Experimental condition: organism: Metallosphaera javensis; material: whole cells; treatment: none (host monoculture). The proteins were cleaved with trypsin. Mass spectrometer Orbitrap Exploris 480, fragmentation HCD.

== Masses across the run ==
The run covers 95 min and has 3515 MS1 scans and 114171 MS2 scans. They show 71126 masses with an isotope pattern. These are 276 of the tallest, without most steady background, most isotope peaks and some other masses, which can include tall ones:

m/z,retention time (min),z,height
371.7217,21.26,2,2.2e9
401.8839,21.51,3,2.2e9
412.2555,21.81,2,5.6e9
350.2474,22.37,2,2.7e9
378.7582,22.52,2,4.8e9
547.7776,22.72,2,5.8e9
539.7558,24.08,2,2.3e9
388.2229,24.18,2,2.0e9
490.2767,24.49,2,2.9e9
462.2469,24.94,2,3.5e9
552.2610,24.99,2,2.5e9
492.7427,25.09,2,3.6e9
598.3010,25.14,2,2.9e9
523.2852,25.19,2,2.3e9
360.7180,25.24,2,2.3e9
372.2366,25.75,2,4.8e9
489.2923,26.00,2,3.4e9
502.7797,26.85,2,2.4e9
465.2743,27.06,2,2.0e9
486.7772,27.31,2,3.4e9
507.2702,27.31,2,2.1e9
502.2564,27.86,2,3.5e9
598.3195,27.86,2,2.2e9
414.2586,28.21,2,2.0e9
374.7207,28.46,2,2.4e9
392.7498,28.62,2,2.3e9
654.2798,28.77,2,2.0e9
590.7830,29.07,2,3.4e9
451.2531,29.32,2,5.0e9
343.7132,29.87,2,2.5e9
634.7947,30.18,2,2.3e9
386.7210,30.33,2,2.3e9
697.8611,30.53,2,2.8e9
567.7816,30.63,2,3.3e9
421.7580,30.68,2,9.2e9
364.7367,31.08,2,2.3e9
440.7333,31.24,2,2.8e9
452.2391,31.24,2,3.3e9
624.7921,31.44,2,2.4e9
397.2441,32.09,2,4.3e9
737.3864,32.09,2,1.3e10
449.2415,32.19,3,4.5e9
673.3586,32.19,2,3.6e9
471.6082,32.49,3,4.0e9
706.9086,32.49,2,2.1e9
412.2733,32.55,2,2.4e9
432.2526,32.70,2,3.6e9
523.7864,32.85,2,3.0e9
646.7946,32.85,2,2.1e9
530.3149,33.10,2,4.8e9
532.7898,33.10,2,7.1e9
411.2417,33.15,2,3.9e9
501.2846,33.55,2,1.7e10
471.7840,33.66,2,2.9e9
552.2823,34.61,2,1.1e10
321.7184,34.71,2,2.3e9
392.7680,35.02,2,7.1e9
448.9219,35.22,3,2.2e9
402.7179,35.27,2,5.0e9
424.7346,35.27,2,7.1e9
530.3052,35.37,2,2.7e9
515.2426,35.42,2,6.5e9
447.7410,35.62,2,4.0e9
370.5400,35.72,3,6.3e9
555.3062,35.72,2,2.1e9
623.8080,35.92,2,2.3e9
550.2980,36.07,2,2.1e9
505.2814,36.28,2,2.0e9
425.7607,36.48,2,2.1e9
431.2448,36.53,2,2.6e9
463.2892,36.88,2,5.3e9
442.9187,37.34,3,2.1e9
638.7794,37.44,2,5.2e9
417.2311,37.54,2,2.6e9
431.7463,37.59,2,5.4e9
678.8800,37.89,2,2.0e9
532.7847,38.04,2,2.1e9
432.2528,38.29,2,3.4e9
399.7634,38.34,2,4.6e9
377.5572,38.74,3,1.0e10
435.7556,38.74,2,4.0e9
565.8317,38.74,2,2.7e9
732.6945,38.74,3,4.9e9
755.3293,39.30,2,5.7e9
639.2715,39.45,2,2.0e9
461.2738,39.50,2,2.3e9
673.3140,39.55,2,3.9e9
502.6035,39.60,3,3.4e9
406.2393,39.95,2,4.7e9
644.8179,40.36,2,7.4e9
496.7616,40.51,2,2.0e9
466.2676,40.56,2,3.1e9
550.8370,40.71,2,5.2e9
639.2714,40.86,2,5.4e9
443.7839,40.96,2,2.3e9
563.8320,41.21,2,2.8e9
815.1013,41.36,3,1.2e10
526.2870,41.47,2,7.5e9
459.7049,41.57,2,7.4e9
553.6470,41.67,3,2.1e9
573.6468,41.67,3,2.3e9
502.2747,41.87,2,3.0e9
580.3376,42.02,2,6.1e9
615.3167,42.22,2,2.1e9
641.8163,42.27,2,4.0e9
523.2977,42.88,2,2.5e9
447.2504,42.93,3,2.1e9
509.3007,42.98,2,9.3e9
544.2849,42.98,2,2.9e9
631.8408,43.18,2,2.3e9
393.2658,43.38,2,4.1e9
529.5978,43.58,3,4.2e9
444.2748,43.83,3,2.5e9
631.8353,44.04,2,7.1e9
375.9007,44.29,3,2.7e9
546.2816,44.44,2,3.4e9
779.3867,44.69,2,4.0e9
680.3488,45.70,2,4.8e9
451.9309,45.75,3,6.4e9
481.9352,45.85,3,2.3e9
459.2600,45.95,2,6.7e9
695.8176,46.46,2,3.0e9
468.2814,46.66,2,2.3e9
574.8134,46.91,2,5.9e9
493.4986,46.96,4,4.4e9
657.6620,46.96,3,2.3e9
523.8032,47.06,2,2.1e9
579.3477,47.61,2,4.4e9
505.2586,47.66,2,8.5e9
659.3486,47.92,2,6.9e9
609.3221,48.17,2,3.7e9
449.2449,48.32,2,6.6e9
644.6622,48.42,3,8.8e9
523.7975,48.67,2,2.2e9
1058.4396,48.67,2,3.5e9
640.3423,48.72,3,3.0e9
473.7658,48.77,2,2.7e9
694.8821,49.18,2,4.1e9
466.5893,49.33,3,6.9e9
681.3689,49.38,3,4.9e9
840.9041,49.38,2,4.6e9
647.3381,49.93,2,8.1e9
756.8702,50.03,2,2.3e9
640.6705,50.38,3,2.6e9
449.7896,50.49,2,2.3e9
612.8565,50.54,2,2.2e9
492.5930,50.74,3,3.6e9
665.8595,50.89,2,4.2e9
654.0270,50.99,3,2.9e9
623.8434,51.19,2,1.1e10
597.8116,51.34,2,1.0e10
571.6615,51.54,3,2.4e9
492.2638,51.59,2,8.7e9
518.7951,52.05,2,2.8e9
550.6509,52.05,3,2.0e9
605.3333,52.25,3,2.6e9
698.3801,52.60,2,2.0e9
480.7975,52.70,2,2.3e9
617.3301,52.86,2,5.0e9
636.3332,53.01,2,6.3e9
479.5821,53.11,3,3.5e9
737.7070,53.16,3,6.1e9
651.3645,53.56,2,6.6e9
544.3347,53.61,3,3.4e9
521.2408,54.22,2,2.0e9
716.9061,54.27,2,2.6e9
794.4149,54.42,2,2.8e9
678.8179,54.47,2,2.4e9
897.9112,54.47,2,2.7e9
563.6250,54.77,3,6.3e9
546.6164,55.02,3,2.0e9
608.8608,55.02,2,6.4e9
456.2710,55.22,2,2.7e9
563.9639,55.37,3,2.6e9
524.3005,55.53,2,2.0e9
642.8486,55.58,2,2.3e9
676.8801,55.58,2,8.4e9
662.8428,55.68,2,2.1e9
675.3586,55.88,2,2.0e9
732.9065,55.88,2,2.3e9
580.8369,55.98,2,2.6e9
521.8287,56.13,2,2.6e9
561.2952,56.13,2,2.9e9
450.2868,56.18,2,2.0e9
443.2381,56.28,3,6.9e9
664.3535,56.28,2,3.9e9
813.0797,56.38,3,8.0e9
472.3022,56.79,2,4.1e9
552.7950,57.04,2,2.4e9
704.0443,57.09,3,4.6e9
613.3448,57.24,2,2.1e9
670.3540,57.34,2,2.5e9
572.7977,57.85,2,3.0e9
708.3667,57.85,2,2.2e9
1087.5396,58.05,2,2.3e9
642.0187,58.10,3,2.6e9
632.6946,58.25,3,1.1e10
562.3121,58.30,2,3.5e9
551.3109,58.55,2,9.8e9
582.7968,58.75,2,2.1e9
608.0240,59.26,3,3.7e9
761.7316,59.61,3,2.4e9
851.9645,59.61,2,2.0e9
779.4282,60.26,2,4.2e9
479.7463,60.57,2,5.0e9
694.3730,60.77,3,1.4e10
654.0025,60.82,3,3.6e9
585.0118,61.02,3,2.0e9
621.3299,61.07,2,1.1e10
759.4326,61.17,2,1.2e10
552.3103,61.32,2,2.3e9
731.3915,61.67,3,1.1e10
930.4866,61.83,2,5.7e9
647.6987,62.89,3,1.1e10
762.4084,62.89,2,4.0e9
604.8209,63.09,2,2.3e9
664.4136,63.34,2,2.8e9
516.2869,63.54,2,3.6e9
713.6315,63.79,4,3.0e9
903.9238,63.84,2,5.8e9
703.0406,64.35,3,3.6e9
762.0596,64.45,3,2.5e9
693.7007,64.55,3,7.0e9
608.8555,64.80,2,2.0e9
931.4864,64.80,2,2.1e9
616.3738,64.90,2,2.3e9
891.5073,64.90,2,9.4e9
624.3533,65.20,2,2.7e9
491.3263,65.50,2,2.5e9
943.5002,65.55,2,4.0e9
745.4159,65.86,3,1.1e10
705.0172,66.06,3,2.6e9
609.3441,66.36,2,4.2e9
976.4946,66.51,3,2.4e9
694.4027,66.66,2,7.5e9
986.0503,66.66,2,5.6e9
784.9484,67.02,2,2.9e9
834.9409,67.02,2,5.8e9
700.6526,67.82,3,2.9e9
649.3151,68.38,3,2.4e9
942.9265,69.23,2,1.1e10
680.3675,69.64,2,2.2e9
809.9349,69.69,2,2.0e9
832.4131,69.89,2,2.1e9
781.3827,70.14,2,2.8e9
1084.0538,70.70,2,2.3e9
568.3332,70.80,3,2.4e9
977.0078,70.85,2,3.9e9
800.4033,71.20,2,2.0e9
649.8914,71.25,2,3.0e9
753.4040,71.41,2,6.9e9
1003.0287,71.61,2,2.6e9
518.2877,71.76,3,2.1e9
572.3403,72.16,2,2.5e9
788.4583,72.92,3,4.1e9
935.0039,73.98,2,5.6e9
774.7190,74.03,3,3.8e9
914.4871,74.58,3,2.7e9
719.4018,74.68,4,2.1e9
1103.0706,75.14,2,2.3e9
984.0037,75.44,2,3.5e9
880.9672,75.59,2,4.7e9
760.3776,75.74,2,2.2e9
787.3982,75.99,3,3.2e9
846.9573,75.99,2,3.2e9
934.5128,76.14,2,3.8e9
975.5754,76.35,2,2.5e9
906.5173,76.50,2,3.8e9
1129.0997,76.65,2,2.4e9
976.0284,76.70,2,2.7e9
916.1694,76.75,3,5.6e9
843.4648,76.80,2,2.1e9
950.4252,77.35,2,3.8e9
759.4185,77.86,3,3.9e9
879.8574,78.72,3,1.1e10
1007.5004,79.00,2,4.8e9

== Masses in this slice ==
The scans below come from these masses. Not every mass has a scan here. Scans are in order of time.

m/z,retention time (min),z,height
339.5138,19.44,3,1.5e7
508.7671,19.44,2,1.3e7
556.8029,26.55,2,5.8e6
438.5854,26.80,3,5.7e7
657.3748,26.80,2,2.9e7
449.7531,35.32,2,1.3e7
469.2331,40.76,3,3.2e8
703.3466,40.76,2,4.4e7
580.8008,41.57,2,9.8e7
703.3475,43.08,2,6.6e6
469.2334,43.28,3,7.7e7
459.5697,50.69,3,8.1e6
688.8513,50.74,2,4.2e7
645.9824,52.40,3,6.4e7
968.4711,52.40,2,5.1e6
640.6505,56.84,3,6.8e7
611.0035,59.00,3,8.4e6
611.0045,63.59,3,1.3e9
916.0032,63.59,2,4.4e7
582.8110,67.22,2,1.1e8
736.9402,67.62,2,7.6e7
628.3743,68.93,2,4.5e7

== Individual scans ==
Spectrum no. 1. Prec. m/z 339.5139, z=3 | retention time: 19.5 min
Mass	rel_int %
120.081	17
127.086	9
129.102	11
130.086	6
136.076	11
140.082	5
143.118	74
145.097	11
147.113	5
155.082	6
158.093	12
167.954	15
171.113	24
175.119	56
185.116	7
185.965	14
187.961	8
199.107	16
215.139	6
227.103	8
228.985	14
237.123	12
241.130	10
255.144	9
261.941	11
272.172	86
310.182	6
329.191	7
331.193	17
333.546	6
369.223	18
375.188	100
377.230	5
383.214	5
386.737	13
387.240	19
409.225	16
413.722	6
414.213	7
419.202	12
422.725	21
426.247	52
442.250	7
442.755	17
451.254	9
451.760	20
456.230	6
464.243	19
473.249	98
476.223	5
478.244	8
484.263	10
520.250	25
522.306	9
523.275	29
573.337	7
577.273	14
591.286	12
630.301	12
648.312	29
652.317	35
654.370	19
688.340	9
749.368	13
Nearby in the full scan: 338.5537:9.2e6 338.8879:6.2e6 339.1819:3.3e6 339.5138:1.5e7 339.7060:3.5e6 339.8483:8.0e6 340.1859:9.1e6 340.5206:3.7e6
Call: ATRFDGPPR
How sure: 99%
Next best: -
Peak annotations: y1 +R = 175.119, y2 +P = 272.172, y3 +P = 369.223, y3(2+) = 185.116, y4 +G = 426.247, y6 +FD = 688.340, y7(2+) +R = 422.725, y8(2+) +T = 473.249, b3 +ATR = 329.191, b5 +FD = 591.286, b6 +G = 648.312, y1-17 = 158.093, y2-17 = 255.144, y4-17 = 409.225, y7-18(2+) = 413.722, y7-17(2+) = 414.213, y8-18(2+) = 464.243, b2-18 = 155.082, b6-18 = 630.301, a2 = 145.097, int RFD = 419.202, int RFDG = 476.223, int TRFD = 520.250, immonium F = 120.081

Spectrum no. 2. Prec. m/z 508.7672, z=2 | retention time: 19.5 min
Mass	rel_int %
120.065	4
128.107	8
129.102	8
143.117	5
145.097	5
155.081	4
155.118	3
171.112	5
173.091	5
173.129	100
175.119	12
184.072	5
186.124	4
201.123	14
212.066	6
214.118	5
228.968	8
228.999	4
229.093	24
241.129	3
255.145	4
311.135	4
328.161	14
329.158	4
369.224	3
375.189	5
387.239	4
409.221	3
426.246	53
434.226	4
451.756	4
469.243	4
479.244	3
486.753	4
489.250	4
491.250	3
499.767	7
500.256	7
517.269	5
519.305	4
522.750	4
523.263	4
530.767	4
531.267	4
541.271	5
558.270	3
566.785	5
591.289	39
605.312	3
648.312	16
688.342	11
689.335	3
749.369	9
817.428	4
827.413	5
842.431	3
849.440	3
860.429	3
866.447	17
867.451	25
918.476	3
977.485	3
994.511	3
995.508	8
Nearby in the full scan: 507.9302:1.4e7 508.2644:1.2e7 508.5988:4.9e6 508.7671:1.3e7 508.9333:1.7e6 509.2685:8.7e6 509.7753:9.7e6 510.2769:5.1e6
Same neutral mass as scan 1, at another charge and at about the same time. Shared peaks include that scan's b5, b6, y1, y3, y4 and y6.
Call: ATRFDGPPR
How sure: 99%
Next best: -
Peak annotations: y1 +R = 175.119, y3 +PP = 369.224, y4 +G = 426.246, y5 +D = 541.271, y6 +F = 688.342, b2 +AT = 173.091, b5 +RFD = 591.289, b6 +G = 648.312, y2-17 = 255.145, y4-17 = 409.221, y5-18 = 523.263, y7-17 = 827.413, b2-18 = 155.081, a2 = 145.097, precursor-18(2+) = 499.767, precursor-17(2+) = 500.256

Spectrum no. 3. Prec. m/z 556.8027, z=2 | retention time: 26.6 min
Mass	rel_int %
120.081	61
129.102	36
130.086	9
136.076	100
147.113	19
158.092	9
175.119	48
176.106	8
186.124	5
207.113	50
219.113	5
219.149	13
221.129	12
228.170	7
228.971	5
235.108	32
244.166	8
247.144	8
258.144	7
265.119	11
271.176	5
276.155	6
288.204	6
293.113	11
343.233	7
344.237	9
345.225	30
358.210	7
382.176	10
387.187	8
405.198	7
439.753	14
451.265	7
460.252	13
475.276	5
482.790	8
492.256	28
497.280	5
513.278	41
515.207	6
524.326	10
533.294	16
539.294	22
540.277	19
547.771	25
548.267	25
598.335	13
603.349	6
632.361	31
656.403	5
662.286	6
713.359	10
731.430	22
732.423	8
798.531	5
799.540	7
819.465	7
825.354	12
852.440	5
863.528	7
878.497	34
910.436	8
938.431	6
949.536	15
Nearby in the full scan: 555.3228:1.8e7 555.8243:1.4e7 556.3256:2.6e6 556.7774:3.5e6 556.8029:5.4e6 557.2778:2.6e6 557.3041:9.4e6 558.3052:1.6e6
Call: no peptide assigned

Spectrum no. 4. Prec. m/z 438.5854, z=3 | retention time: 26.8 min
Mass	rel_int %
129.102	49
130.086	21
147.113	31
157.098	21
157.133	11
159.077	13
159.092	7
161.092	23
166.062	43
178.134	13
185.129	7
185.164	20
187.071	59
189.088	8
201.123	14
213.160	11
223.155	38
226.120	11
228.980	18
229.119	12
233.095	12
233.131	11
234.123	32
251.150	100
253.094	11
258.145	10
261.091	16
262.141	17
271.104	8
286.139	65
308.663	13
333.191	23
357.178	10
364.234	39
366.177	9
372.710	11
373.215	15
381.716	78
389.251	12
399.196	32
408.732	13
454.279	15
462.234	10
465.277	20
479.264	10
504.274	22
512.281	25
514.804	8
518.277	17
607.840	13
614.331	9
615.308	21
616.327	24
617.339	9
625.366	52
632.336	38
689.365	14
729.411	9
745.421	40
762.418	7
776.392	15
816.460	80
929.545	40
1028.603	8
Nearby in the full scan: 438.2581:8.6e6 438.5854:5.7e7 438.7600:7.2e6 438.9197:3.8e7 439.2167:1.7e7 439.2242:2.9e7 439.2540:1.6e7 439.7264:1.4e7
Call: VGEVLAIQDNKK
How sure: 99%
Next best: -
Peak annotations: y1 +K = 147.113, y3 +NK = 389.251, y4 +D = 504.274, y5 +Q = 632.336, y6 +I = 745.421, y6(2+) = 373.215, y7 +A = 816.460, y7(2+) = 408.732, y8 +L = 929.545, y8(2+) = 465.277, y9 +V = 1028.603, y9(2+) = 514.804, y11(2+) +GE = 607.840, b2 +VG = 157.098, b3 +E = 286.139, y1-17 = 130.086, y5-18 = 614.331, y5-17 = 615.308, a2 = 129.102, a3 = 258.145, int IQD = 357.178

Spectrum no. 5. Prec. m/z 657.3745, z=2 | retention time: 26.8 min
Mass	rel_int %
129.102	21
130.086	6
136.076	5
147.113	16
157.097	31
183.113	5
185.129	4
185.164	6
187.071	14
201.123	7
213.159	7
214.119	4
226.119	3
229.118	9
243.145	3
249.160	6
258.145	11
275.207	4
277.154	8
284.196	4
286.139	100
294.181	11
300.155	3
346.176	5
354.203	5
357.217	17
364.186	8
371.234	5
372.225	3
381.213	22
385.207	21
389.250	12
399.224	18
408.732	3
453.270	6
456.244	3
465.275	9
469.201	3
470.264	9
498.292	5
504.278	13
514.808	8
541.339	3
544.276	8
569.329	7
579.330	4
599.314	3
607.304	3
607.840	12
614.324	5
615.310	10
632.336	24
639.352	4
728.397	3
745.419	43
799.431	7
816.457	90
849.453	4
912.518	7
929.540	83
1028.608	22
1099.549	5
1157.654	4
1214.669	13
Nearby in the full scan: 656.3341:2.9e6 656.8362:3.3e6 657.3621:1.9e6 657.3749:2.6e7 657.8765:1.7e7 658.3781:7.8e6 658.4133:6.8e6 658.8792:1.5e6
Same neutral mass as scan 4, at another charge and at about the same time. Recurring here: scan 4's y6, y7, y7(2+), y8, y8(2+), y9, y9(2+) and y11(2+).
Call: VGEVLAIQDNKK
How sure: 99%
Next best: -
Peak annotations: y1 +K = 147.113, y2 +K = 275.207, y3 +N = 389.250, y4 +D = 504.278, y5 +Q = 632.336, y6 +I = 745.419, y7 +A = 816.457, y7(2+) = 408.732, y8 +L = 929.540, y8(2+) = 465.275, y9 +V = 1028.608, y9(2+) = 514.808, y10 +E = 1157.654, y10(2+) = 579.330, y11 +G = 1214.669, y11(2+) = 607.840, b2 +VG = 157.097, b3 +E = 286.139, b4 +V = 385.207, b5 +L = 498.292, b6 +A = 569.329, y1-17 = 130.086, y3-17 = 372.225, y5-18 = 614.324, y5-17 = 615.310, y6-17 = 728.397, y7-17 = 799.431, y8-17 = 912.518, a2 = 129.102, a3 = 258.145, int LA = 185.129, int VL-28 = 185.164, int GE = 187.071, int EV-28 = 201.123, int VL = 213.159, int EV = 229.118, int NK = 243.145, int VLA = 284.196, int GEVL = 399.224

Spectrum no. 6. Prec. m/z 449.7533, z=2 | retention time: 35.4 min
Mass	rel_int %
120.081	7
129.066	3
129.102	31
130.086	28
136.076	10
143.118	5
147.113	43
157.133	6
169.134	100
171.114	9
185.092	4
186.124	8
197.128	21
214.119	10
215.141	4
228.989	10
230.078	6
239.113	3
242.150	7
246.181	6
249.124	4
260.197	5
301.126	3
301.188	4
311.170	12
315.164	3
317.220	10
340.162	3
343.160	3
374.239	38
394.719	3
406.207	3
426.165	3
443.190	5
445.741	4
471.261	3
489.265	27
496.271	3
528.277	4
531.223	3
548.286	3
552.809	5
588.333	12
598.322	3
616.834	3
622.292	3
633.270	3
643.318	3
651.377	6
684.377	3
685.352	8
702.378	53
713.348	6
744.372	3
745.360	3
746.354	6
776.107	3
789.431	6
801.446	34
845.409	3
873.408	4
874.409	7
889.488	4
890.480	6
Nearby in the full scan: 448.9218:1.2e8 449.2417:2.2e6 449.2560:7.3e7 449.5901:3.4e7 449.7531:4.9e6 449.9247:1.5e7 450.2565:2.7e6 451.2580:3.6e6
Call: PVNVDGGLK
How sure: 99%
Next best: -
Peak annotations: y1 +K = 147.113, y2 +L = 260.197, y3 +G = 317.220, y4 +G = 374.239, y5 +D = 489.265, y6 +V = 588.333, y7 +N = 702.378, y8 +V = 801.446, b2 +PV = 197.128, b3 +N = 311.170, y1-18 = 129.102, y1-17 = 130.086, y5-18 = 471.261, y7-17 = 685.352, a2 = 169.134, int GL-28 = 143.118, int GL = 171.114, int VN-28 = 186.124, int VN = 214.119, int DGG = 230.078, int DGGL = 343.160

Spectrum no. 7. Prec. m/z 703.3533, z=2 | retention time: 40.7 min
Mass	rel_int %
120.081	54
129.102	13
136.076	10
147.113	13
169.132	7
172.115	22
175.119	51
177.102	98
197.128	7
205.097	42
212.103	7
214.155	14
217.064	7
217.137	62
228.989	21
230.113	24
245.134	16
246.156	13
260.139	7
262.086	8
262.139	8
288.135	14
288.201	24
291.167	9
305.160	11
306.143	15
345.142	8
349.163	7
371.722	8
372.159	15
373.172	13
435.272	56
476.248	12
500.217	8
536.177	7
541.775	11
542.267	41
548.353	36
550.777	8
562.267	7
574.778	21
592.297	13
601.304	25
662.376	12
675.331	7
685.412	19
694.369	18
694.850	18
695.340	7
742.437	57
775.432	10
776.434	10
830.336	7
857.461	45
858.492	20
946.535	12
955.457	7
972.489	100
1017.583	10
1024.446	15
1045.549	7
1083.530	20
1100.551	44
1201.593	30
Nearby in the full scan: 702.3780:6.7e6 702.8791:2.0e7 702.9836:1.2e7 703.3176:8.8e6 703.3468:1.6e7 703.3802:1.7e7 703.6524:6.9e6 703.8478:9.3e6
Call: GFTQDDGHIFLR
How sure: 90%
Next best: -
Peak annotations: y1 +R = 175.119, y2 +L = 288.201, y3 +F = 435.272, y4 +I = 548.353, y5 +H = 685.412, y6 +G = 742.437, y6(2+) = 371.722, y7 +D = 857.461, y8 +D = 972.489, y9 +Q = 1100.551, y9(2+) = 550.777, y10 +T = 1201.593, y10(2+) = 601.304, b2 +GF = 205.097, b3 +T = 306.143, y8-17 = 955.457, y9-17 = 1083.530, y9-18(2+) = 541.775, y9-17(2+) = 542.267, y10-18(2+) = 592.297, b3-18 = 288.135, a2 = 177.102, int TQ-18 = 212.103, int TQ = 230.113, int TQD = 345.142, immonium F = 120.081

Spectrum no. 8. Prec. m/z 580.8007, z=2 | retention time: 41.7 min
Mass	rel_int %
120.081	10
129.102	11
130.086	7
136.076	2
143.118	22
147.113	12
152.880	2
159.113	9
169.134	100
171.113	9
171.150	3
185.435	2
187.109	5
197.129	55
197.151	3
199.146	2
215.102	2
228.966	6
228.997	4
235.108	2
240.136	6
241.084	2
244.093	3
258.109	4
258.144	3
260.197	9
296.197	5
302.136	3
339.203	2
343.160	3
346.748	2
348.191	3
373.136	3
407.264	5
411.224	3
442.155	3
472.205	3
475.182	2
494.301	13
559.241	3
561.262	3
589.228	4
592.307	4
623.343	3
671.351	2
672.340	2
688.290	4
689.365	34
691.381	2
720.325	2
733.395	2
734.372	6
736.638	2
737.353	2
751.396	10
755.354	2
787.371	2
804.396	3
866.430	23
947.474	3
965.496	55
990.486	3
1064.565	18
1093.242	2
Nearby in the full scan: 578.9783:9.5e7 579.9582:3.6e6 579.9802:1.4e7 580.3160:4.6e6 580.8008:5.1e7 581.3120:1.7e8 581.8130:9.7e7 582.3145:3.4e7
Call: GISVDPPFSNK
How sure: 99%
Next best: -
Peak annotations: y1 +K = 147.113, y3 +SN = 348.191, y5 +PF = 592.307, y6 +P = 689.365, y7 +D = 804.396, y9 +SV = 990.486, b2 +GI = 171.113, b3 +S = 258.144, y1-18 = 129.102, y1-17 = 130.086, y6-18 = 671.351, y6-17 = 672.340, y7-17 = 787.371, b3-18 = 240.136, b4-18 = 339.203, a2 = 143.118, int SVD = 302.136, immonium F = 120.081

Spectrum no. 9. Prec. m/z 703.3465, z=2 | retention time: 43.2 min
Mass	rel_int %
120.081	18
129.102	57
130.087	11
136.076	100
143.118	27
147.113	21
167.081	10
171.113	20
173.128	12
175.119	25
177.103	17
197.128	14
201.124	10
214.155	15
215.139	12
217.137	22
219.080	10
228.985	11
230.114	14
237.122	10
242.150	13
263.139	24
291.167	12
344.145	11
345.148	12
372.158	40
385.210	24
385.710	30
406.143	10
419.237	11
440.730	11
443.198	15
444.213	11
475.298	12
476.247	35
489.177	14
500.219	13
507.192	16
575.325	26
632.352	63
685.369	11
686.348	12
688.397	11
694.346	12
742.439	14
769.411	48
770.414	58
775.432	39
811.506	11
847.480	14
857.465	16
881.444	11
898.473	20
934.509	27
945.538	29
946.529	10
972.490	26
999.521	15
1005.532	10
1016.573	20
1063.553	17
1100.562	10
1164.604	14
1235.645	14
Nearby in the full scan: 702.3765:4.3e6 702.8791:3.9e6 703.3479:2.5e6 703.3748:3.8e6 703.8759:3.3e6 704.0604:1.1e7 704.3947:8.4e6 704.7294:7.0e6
Same precursor as scan 7, but 2 min later. Shared peaks include scan 7's y1, y6, y7, y8 and y9.
Call: GFTQDDGHIFLR
How sure: 90%
Next best: -
Peak annotations: y1 +R = 175.119, y6 = 742.439, y7 +D = 857.465, y8 +D = 972.490, y9 +Q = 1100.562, a2 = 177.103, precursor-18(2+) = 694.346, immonium F = 120.081
Likely co-fragmented peptide: AVATESGANFIAVR (2+, m/z 703.37): b2 = 171.113, b3 = 242.150, y8 = 847.480, y9 = 934.509, y10 = 1063.553, y11 = 1164.604, y12 = 1235.645

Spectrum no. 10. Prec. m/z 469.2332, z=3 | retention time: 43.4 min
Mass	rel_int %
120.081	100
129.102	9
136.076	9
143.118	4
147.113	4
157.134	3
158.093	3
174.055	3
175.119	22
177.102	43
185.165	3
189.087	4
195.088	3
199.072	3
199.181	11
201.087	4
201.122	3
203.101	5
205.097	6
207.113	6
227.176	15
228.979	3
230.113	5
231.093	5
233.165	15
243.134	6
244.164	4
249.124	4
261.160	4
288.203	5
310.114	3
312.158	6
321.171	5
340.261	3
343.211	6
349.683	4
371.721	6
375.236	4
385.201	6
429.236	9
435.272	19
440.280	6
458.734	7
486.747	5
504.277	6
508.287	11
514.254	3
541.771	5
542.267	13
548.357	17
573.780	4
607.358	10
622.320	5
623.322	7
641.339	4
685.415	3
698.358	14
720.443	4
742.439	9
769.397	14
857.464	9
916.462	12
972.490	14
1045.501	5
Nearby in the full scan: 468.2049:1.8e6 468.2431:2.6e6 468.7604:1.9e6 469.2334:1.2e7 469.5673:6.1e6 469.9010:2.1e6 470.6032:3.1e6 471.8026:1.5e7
Same neutral mass as scan 9, in a different charge state and at about the same time. Recurring here: that scan's y1, y6, y7 and y8.
Call: GFTQDDGHIFLR
How sure: 99%
Next best: -
Peak annotations: y1 +R = 175.119, y2 +L = 288.203, y3 +F = 435.272, y4 +I = 548.357, y5 +H = 685.415, y5(2+) = 343.211, y6 +G = 742.439, y6(2+) = 371.721, y7 +D = 857.464, y7(2+) = 429.236, y8 +D = 972.490, y8(2+) = 486.747, b2 +GF = 205.097, y1-17 = 158.093, y9-18(2+) = 541.771, y9-17(2+) = 542.267, a2 = 177.102, int GH = 195.088, int TQ = 230.113, int FT = 249.124, int DGH = 310.114, immonium F = 120.081
Likely co-fragmented peptide: LFTEFAGHELSR (3+, m/z 469.57): b2 = 261.160, y3 = 375.236, y4 = 504.277, y5 = 641.339, y6 = 698.358, y7 = 769.397, y8 = 916.462, y9 = 1045.501

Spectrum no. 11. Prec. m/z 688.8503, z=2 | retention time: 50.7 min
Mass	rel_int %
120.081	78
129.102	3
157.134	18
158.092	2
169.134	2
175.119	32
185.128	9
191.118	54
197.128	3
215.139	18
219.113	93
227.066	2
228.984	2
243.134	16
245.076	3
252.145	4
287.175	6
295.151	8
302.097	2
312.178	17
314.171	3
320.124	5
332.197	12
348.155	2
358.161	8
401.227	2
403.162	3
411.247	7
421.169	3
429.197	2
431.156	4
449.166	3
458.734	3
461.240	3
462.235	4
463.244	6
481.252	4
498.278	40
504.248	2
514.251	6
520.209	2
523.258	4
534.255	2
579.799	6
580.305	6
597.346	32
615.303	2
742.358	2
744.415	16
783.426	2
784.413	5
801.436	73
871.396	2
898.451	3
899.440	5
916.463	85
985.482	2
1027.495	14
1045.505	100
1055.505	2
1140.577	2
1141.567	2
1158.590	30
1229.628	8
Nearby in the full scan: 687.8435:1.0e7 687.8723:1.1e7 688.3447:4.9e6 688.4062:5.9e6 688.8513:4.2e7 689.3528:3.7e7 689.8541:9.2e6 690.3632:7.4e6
Call: FAIEDGFVSVHR
How sure: 99%
Next best: -
Peak annotations: y1 +R = 175.119, y2 +H = 312.178, y3 +V = 411.247, y4 +S = 498.278, y5 +V = 597.346, y6 +F = 744.415, y7 +G = 801.436, y8 +D = 916.463, y8(2+) = 458.734, y9 +E = 1045.505, y9(2+) = 523.258, y10 +I = 1158.590, y10(2+) = 579.799, y11 +A = 1229.628, b2 +FA = 219.113, b3 +I = 332.197, b4 +E = 461.240, y1-17 = 158.092, y2-17 = 295.151, y4-17 = 481.252, y7-18 = 783.426, y7-17 = 784.413, y8-18 = 898.451, y8-17 = 899.440, y9-18 = 1027.495, y9-18(2+) = 514.251, y10-18 = 1140.577, y10-17 = 1141.567, a2 = 191.118, int AI-28 = 157.134, int AI = 185.128, int IE-28 = 215.139, int ED-18 = 227.066, int IE = 243.134, int ED = 245.076, int EDG = 302.097, int AIE = 314.171, int DGF = 320.124, int IED = 358.161, int AIED = 429.197, int EDGF = 449.166, immonium F = 120.081, y10(2+) M+1 = 580.305

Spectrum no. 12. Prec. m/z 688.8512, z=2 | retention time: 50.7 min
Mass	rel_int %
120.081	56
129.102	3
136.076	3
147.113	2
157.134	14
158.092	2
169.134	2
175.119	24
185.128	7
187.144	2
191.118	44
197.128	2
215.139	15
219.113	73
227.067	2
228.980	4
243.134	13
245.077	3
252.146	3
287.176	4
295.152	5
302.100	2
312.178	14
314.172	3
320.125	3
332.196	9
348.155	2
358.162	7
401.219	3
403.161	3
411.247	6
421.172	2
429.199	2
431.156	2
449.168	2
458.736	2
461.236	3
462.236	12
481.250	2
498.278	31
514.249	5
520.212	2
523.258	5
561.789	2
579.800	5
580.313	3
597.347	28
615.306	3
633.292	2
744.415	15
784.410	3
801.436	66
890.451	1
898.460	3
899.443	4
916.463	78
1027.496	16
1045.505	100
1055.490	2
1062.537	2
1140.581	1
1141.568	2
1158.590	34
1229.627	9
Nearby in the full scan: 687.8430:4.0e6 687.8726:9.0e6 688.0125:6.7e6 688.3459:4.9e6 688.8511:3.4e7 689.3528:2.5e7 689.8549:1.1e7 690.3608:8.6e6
The same precursor as scan 11 and at about the same time. Recurring here: that scan's y7, y8, y8(2+), y9, y9(2+), y10, y10(2+) and y11.
Call: FAIEDGFVSVHR
How sure: 99%
Next best: -
Peak annotations: y1 +R = 175.119, y2 +H = 312.178, y3 +V = 411.247, y4 +S = 498.278, y5 +V = 597.347, y6 +F = 744.415, y7 +G = 801.436, y7(2+) = 401.219, y8 +D = 916.463, y8(2+) = 458.736, y9 +E = 1045.505, y9(2+) = 523.258, y10 +I = 1158.590, y10(2+) = 579.800, y11 +A = 1229.627, b2 +FA = 219.113, b3 +I = 332.196, b4 +E = 461.236, b6 +DG = 633.292, y1-17 = 158.092, y2-17 = 295.152, y4-17 = 481.250, y7-17 = 784.410, y8-18 = 898.460, y8-17 = 899.443, y9-18 = 1027.496, y9-18(2+) = 514.249, y10-18 = 1140.581, y10-17 = 1141.568, a2 = 191.118, int AI-28 = 157.134, int AI = 185.128, int IE-28 = 215.139, int ED-18 = 227.067, int IE = 243.134, int ED = 245.077, int EDG = 302.100, int AIE = 314.172, int DGF = 320.125, int IED = 358.162, int AIED = 429.199, int EDGF = 449.168, immonium F = 120.081

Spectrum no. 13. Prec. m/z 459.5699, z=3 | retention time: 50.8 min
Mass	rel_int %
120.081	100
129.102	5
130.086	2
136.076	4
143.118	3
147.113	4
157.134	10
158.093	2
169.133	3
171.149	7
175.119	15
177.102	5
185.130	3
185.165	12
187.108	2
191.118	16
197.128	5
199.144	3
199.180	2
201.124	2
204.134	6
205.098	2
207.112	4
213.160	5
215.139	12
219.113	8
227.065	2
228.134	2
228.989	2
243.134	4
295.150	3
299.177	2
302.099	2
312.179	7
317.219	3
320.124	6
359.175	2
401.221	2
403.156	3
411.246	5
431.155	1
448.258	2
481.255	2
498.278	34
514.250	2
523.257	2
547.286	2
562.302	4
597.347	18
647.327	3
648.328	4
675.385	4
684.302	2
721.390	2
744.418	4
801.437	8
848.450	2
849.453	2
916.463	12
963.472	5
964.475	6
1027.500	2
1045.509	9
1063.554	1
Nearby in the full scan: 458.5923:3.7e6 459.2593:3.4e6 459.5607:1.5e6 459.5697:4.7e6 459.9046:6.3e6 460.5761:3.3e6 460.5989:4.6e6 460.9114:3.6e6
Same neutral mass as scan 12, in a different charge state and at about the same time. The peaks in common include that scan's y4, y5, y6, y7, y7(2+), y8, y9 and y9(2+).
Call: FAIEDGFVSVHR
How sure: 99%
Next best: -
Peak annotations: y1 +R = 175.119, y2 +H = 312.179, y3 +V = 411.246, y4 +S = 498.278, y5 +V = 597.347, y5(2+) = 299.177, y6 +F = 744.418, y7 +G = 801.437, y7(2+) = 401.221, y8 +D = 916.463, y9 +E = 1045.509, y9(2+) = 523.257, b2 +FA = 219.113, y1-17 = 158.093, y2-17 = 295.150, y4-17 = 481.255, y9-18 = 1027.500, y9-18(2+) = 514.250, a2 = 191.118, int AI-28 = 157.134, int GF-28 = 177.102, int AI = 185.130, int VS = 187.108, int GF = 205.098, int IE-28 = 215.139, int IE = 243.134, int EDG = 302.099, int DGF = 320.124, immonium F = 120.081

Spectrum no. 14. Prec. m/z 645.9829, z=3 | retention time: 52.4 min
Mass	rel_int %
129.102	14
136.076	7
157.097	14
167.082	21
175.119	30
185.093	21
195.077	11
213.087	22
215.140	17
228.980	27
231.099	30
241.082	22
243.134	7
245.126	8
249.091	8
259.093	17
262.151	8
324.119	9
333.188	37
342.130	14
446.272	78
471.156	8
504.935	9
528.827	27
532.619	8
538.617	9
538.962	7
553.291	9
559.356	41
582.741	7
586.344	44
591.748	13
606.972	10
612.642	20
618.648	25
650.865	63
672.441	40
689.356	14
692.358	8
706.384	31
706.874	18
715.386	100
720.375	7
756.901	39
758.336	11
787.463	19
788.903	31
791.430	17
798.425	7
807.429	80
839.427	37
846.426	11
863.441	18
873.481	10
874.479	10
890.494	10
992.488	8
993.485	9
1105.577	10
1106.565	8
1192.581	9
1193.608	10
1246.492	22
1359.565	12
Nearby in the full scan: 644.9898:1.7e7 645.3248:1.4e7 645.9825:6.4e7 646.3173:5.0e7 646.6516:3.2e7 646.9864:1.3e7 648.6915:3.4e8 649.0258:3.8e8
Call: EETM(ox)EEDRLDLILASR
How sure: 99%
Next best: -
Peak annotations: y1 +R = 175.119, y2 +S = 262.151, y3 +A = 333.188, y4 +L = 446.272, y5 +I = 559.356, y6 +L = 672.441, y7 +D = 787.463, y9(2+) +RL = 528.827, y10(2+) +D = 586.344, y11(2+) +E = 650.865, y12(2+) +E = 715.386, y13(2+) +M(ox) = 788.903, y14(2+) +T = 839.427, b2 +EE = 259.093, y2-17 = 245.126, y12-18(2+) = 706.384, y12-17(2+) = 706.874, y13-64(2+) = 756.901, y14-64(2+) = 807.429, b2-18 = 241.082, b3-18 = 342.130, b10-18 = 1246.492, b11-18 = 1359.565, a2 = 231.099, int TM(ox) = 249.091

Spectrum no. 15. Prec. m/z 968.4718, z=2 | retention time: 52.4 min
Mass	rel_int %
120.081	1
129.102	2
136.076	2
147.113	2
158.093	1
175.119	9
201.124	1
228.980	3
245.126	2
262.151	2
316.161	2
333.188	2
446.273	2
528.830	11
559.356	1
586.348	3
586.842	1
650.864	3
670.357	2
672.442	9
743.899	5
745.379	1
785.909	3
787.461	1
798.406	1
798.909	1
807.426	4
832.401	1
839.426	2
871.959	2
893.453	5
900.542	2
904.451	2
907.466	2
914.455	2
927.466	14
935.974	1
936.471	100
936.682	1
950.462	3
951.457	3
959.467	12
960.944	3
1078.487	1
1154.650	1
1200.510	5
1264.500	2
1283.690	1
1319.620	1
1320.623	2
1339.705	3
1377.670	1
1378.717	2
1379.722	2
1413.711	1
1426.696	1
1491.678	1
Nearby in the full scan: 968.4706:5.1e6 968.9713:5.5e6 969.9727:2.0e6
Same neutral mass as scan 14, in a different charge state and at about the same time. The peaks in common include that scan's y4, y5, y6, y7, y9(2+), y10(2+), y11(2+) and y14(2+).
Call: EETM(ox)EEDRLDLILASR
How sure: 99%
Next best: -
Peak annotations: y1 +R = 175.119, y2 +S = 262.151, y3 +A = 333.188, y4 +L = 446.273, y5 +I = 559.356, y6 +L = 672.442, y7 +D = 787.461, y9(2+) +RL = 528.830, y10(2+) +D = 586.348, y11(2+) +E = 650.864, y14(2+) +TM(ox)E = 839.426, b10 = 1264.500, y1-17 = 158.093, y2-17 = 245.126, y3-17 = 316.161, y10-17 = 1154.650, y11-17 = 1283.690, y14-64(2+) = 807.426, b10-64 = 1200.510, precursor-64(2+) = 936.471, precursor-18(2+) = 959.467

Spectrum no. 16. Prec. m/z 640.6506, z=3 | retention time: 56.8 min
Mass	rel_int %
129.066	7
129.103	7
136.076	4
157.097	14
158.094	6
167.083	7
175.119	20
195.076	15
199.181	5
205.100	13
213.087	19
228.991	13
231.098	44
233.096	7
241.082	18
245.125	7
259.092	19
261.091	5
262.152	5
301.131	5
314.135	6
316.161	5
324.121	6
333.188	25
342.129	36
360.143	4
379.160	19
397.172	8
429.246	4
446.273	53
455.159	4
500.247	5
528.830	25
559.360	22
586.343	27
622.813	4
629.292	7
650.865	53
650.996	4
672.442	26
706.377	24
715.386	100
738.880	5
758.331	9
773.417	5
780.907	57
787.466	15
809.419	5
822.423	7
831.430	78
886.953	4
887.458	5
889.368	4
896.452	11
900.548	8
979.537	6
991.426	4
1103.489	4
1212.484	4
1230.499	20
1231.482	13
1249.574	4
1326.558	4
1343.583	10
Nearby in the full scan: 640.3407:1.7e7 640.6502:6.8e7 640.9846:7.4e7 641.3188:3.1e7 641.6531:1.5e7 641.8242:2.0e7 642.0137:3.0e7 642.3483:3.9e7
Against scan 14, this peptide measures about 16.00 Da lighter. Recurring here: scan 14's y4, y5, y6, y7, y9(2+), y10(2+), y11(2+) and y12(2+). Shifted by that mass, divided by the ion's charge: that scan's y13(2+) to 780.907, y14(2+) to 831.430.
Call: EETMEEDRLDLILASR
How sure: 99%
Next best: -
Peak annotations: y1 +R = 175.119, y2 +S = 262.152, y3 +A = 333.188, y4 +L = 446.273, y5 +I = 559.360, y6 +L = 672.442, y7 +D = 787.466, y8 +L = 900.548, y9(2+) +R = 528.830, y10(2+) +D = 586.343, y11(2+) +E = 650.865, y12(2+) +E = 715.386, y13(2+) +M = 780.907, y14(2+) +T = 831.430, b2 +EE = 259.092, b3 +T = 360.143, y1-17 = 158.094, y2-17 = 245.125, y3-17 = 316.161, y4-17 = 429.246, y12-18(2+) = 706.377, y14-18(2+) = 822.423, y15-18(2+) = 886.953, b2-18 = 241.082, b3-18 = 342.129, b10-18 = 1230.499, b10-17 = 1231.482, b11-18 = 1343.583, a2 = 231.098, int TM-28 = 205.100, int TM = 233.096, int ME = 261.091, int DRLD = 500.247, y15-18(2+) M+1 = 887.458

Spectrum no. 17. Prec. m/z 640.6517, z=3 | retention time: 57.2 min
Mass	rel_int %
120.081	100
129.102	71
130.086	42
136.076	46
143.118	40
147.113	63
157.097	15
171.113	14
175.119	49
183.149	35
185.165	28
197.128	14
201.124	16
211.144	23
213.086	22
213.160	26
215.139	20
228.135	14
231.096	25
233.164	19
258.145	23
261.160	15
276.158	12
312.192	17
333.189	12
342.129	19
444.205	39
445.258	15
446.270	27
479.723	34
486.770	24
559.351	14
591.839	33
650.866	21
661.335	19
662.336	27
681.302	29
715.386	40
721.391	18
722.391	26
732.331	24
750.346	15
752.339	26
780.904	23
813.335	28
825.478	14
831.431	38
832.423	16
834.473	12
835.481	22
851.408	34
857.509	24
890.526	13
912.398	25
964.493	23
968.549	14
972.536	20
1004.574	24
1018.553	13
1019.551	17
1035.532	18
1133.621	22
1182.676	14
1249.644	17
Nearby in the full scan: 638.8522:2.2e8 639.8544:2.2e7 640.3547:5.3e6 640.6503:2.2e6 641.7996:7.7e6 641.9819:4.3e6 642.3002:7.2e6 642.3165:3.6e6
The same precursor as scan 16 and at about the same time. Recurring here: scan 16's y1, y3, y4, y5, y11(2+), y12(2+), y13(2+) and y14(2+).
Call: EETMEEDRLDLILASR
How sure: 99%
Next best: -
Peak annotations: y1 +R = 175.119, y3 +AS = 333.189, y4 +L = 446.270, y5 +I = 559.351, y11(2+) = 650.866, y12(2+) +E = 715.386, y13(2+) +M = 780.904, y14(2+) +T = 831.431, b11(2+) = 681.302, b3-18 = 342.129, a2 = 231.096

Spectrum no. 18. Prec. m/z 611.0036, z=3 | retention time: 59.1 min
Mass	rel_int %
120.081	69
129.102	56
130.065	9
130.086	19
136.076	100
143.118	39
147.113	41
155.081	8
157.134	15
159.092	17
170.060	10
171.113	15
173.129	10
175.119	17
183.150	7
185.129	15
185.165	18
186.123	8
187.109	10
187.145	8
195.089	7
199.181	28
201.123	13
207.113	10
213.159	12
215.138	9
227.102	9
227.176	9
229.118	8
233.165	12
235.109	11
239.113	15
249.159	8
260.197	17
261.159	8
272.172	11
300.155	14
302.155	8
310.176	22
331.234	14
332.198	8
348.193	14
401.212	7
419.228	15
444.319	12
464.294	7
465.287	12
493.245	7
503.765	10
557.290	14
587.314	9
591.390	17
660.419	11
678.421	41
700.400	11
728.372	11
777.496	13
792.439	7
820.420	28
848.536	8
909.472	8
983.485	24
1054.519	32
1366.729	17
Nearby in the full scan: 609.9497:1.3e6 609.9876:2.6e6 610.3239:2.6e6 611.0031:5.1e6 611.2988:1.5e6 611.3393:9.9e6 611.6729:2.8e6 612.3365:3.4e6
Call: IITHPEEYAVSFLALK
How sure: 99%
Next best: -
Peak annotations: y1 +K = 147.113, y2 +L = 260.197, y3 +A = 331.234, y4 +L = 444.319, y5 +F = 591.390, y6 +S = 678.421, y7 +V = 777.496, y12 = 1366.729, b2 +II = 227.176, b4 +TH = 465.287, b7 +PEE = 820.420, b8 +Y = 983.485, b9 +A = 1054.519, y1-18 = 129.102, y1-17 = 130.086, a2 = 199.181, int AV-28 = 143.118, int LA-28 = 157.134, int AV = 171.113, int LA = 185.129, int VS = 187.109, int IT-28 = 187.145, int YA-28 = 207.113, int IT = 215.138, int PE = 227.102, int FL-28 = 233.165, int YA = 235.109, int TH = 239.113, int FL = 261.159, int FLA = 332.198, int SFL = 348.193, int SFLA = 419.228, immonium F = 120.081, immonium Y = 136.076

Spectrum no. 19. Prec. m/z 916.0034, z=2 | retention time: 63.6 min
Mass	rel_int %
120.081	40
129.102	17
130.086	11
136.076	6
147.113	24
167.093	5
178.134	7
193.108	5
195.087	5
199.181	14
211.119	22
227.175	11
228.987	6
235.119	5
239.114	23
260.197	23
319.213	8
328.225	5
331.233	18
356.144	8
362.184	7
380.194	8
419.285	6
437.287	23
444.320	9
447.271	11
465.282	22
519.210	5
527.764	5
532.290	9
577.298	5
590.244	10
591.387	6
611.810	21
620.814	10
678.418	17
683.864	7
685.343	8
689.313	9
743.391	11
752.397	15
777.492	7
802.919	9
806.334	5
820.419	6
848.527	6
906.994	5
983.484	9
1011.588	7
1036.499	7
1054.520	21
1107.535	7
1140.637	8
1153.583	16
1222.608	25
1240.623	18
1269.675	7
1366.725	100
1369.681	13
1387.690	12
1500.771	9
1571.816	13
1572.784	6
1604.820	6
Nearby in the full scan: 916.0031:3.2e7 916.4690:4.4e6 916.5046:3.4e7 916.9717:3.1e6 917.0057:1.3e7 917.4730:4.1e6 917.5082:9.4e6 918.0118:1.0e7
The same neutral mass as scan 18, in a different charge state, but 4 min later. Shared peaks include that scan's y1, y2, y3, y4, y5, y6, y7 and y12.
Call: IITHPEEYAVSFLALK
How sure: 99%
Next best: -
Peak annotations: y1 +K = 147.113, y2 +L = 260.197, y3 +A = 331.233, y4 +L = 444.320, y5 +F = 591.387, y6 +S = 678.418, y7 +V = 777.492, y8 +A = 848.527, y9 +Y = 1011.588, y10 +E = 1140.637, y11 +E = 1269.675, y12 +P = 1366.725, y12(2+) = 683.864, y13(2+) +H = 752.397, y14 +T = 1604.820, y14(2+) = 802.919, b2 +II = 227.175, b3 +T = 328.225, b4 +H = 465.282, b7 +PEE = 820.419, b8 +Y = 983.484, b9 +A = 1054.520, b9(2+) = 527.764, b10 +V = 1153.583, b10(2+) = 577.298, b11 +S = 1240.623, b11(2+) = 620.814, b12 +F = 1387.690, b13 +L = 1500.771, b14 +A = 1571.816, y1-18 = 129.102, y1-17 = 130.086, y13-18(2+) = 743.391, b4-18 = 447.271, b11-18 = 1222.608, b11-18(2+) = 611.810, b12-18 = 1369.681, b12-18(2+) = 685.343, a2 = 199.181, a4 = 437.287, precursor-18(2+) = 906.994, int TH-28 = 211.119, int HP = 235.119, int TH = 239.114, int PEE = 356.144, int PEEY = 519.210, int PEEYA = 590.244, int PEEYAV = 689.313, immonium F = 120.081, immonium Y = 136.076

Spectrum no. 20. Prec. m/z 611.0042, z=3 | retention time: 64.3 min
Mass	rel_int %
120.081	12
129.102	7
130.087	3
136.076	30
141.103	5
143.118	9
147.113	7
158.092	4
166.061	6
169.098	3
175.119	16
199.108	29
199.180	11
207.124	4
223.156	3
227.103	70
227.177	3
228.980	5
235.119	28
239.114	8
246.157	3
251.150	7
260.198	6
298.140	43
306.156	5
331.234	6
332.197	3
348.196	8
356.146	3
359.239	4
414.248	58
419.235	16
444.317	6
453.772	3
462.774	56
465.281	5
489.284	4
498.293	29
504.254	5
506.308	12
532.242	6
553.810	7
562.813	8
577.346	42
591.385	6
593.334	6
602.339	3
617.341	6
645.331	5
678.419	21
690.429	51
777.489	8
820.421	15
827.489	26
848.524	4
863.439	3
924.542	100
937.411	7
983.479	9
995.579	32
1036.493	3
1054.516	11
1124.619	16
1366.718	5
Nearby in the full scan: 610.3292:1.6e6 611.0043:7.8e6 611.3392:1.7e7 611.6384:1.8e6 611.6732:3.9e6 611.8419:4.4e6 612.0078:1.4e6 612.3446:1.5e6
Same neutral mass as scan 19, at another charge. Shared peaks include that scan's y2, y3, y4, y5, y6, y7, y8 and y12.
Call: IITHPEEYAVSFLALK
How sure: 99%
Next best: -
Peak annotations: y1 +K = 147.113, y2 +L = 260.198, y3 +A = 331.234, y4 +L = 444.317, y5 +F = 591.385, y6 +S = 678.419, y7 +V = 777.489, y8 +A = 848.524, y12 = 1366.718, b2 +II = 227.177, b4 +TH = 465.281, b7 +PEE = 820.421, b8 +Y = 983.479, b9 +A = 1054.516, y1-18 = 129.102, y1-17 = 130.087, a2 = 199.180, immonium F = 120.081, immonium Y = 136.076

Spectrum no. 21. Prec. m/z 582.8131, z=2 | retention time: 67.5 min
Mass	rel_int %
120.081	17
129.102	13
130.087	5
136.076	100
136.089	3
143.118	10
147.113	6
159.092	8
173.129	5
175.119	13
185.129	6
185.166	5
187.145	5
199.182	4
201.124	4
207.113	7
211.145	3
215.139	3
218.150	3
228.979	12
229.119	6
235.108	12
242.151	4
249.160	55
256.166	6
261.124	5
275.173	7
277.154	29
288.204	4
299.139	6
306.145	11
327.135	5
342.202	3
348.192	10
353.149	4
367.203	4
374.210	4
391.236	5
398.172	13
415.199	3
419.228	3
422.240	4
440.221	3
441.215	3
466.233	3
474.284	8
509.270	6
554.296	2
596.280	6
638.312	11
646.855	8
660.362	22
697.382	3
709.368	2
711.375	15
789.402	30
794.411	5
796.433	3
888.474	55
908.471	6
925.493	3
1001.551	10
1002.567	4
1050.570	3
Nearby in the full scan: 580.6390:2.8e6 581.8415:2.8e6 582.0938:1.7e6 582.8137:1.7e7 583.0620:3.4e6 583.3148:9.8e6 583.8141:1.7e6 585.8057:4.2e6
Call: YLVEWWLR
How sure: 99%
Next best: -
Peak annotations: y1 +R = 175.119, y2 +L = 288.204, y3 +W = 474.284, y4 +W = 660.362, y5 +E = 789.402, y6 +V = 888.474, y7 +L = 1001.551, b2 +YL = 277.154, a2 = 249.160, int VE-28 = 201.124, int VE = 229.119, int LVE = 342.202, int VEW = 415.199, immonium Y = 136.076, immonium W = 159.092

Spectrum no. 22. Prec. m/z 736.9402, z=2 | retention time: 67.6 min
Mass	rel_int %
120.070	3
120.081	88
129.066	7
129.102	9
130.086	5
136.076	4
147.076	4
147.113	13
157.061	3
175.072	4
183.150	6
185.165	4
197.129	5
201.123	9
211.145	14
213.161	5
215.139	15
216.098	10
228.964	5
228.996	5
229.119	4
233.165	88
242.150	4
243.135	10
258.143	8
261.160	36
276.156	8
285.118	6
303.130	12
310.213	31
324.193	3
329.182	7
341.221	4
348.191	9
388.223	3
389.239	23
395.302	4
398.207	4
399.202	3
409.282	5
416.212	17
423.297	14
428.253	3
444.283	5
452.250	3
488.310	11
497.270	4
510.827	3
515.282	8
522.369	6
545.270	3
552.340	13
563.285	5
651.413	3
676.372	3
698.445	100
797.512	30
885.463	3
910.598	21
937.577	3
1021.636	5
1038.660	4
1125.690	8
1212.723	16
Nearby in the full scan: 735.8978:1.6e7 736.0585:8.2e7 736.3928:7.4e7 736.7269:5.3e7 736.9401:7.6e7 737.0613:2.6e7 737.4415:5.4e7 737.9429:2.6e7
Call: unidentified

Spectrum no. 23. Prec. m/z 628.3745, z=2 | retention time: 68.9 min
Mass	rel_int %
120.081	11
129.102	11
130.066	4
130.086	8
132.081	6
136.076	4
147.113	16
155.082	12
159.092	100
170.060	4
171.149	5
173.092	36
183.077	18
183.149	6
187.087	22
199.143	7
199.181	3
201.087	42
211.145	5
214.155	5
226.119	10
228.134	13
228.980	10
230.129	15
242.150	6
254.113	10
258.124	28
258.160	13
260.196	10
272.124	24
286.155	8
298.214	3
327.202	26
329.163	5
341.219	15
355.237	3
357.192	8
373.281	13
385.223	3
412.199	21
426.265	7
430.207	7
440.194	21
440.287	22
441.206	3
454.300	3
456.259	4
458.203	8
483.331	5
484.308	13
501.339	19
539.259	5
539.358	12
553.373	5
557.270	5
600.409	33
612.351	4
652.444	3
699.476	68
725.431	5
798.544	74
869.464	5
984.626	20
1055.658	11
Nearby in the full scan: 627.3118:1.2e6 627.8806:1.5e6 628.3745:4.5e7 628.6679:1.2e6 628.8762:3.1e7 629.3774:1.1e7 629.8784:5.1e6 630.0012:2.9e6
Call: EAAWVVVQLIK
How sure: 99%
Next best: -
Peak annotations: y1 +K = 147.113, y2 +I = 260.196, y3 +L = 373.281, y4 +Q = 501.339, y5 +V = 600.409, y6 +V = 699.476, y7 +V = 798.544, y8 +W = 984.626, y9 +A = 1055.658, b2 +EA = 201.087, b3 +A = 272.124, b4 +W = 458.203, b5 +V = 557.270, y1-18 = 129.102, y1-17 = 130.086, y4-18 = 483.331, y4-17 = 484.308, b2-18 = 183.077, b3-18 = 254.113, b4-18 = 440.194, b5-18 = 539.259, a2 = 173.092, a4 = 430.207, int VV-28 = 171.149, int VV = 199.143, int QL-28 = 214.155, int VQ = 228.134, int AW-28 = 230.129, int QL = 242.150, int AW = 258.124, int WV-28 = 258.160, int WV = 286.155, int VVV = 298.214, int VVQ = 327.202, int AAW = 329.163, int VQL = 341.219, int QLI = 355.237, int AWV = 357.192, int WVV = 385.223, int VVQL = 440.287, int VQLI = 454.300, int AWVV = 456.259, immonium W = 159.092

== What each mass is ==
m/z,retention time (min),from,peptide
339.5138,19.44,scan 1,ATRFDGPPR
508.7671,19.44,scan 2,ATRFDGPPR
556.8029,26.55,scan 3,unassigned
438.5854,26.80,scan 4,VGEVLAIQDNKK
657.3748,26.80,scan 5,VGEVLAIQDNKK
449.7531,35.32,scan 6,PVNVDGGLK
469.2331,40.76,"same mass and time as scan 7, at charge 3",GFTQDDGHIFLR
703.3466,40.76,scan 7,GFTQDDGHIFLR
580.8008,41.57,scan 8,GISVDPPFSNK
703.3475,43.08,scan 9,GFTQDDGHIFLR
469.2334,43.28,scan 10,GFTQDDGHIFLR
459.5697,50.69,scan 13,FAIEDGFVSVHR
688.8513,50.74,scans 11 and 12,FAIEDGFVSVHR
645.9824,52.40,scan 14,EETM(ox)EEDRLDLILASR
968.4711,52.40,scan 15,EETM(ox)EEDRLDLILASR
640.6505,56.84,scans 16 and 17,EETMEEDRLDLILASR
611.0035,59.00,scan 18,IITHPEEYAVSFLALK
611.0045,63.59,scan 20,IITHPEEYAVSFLALK
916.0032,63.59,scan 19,IITHPEEYAVSFLALK
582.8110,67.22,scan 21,YLVEWWLR
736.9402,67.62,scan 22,unassigned
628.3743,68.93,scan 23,EAAWVVVQLIK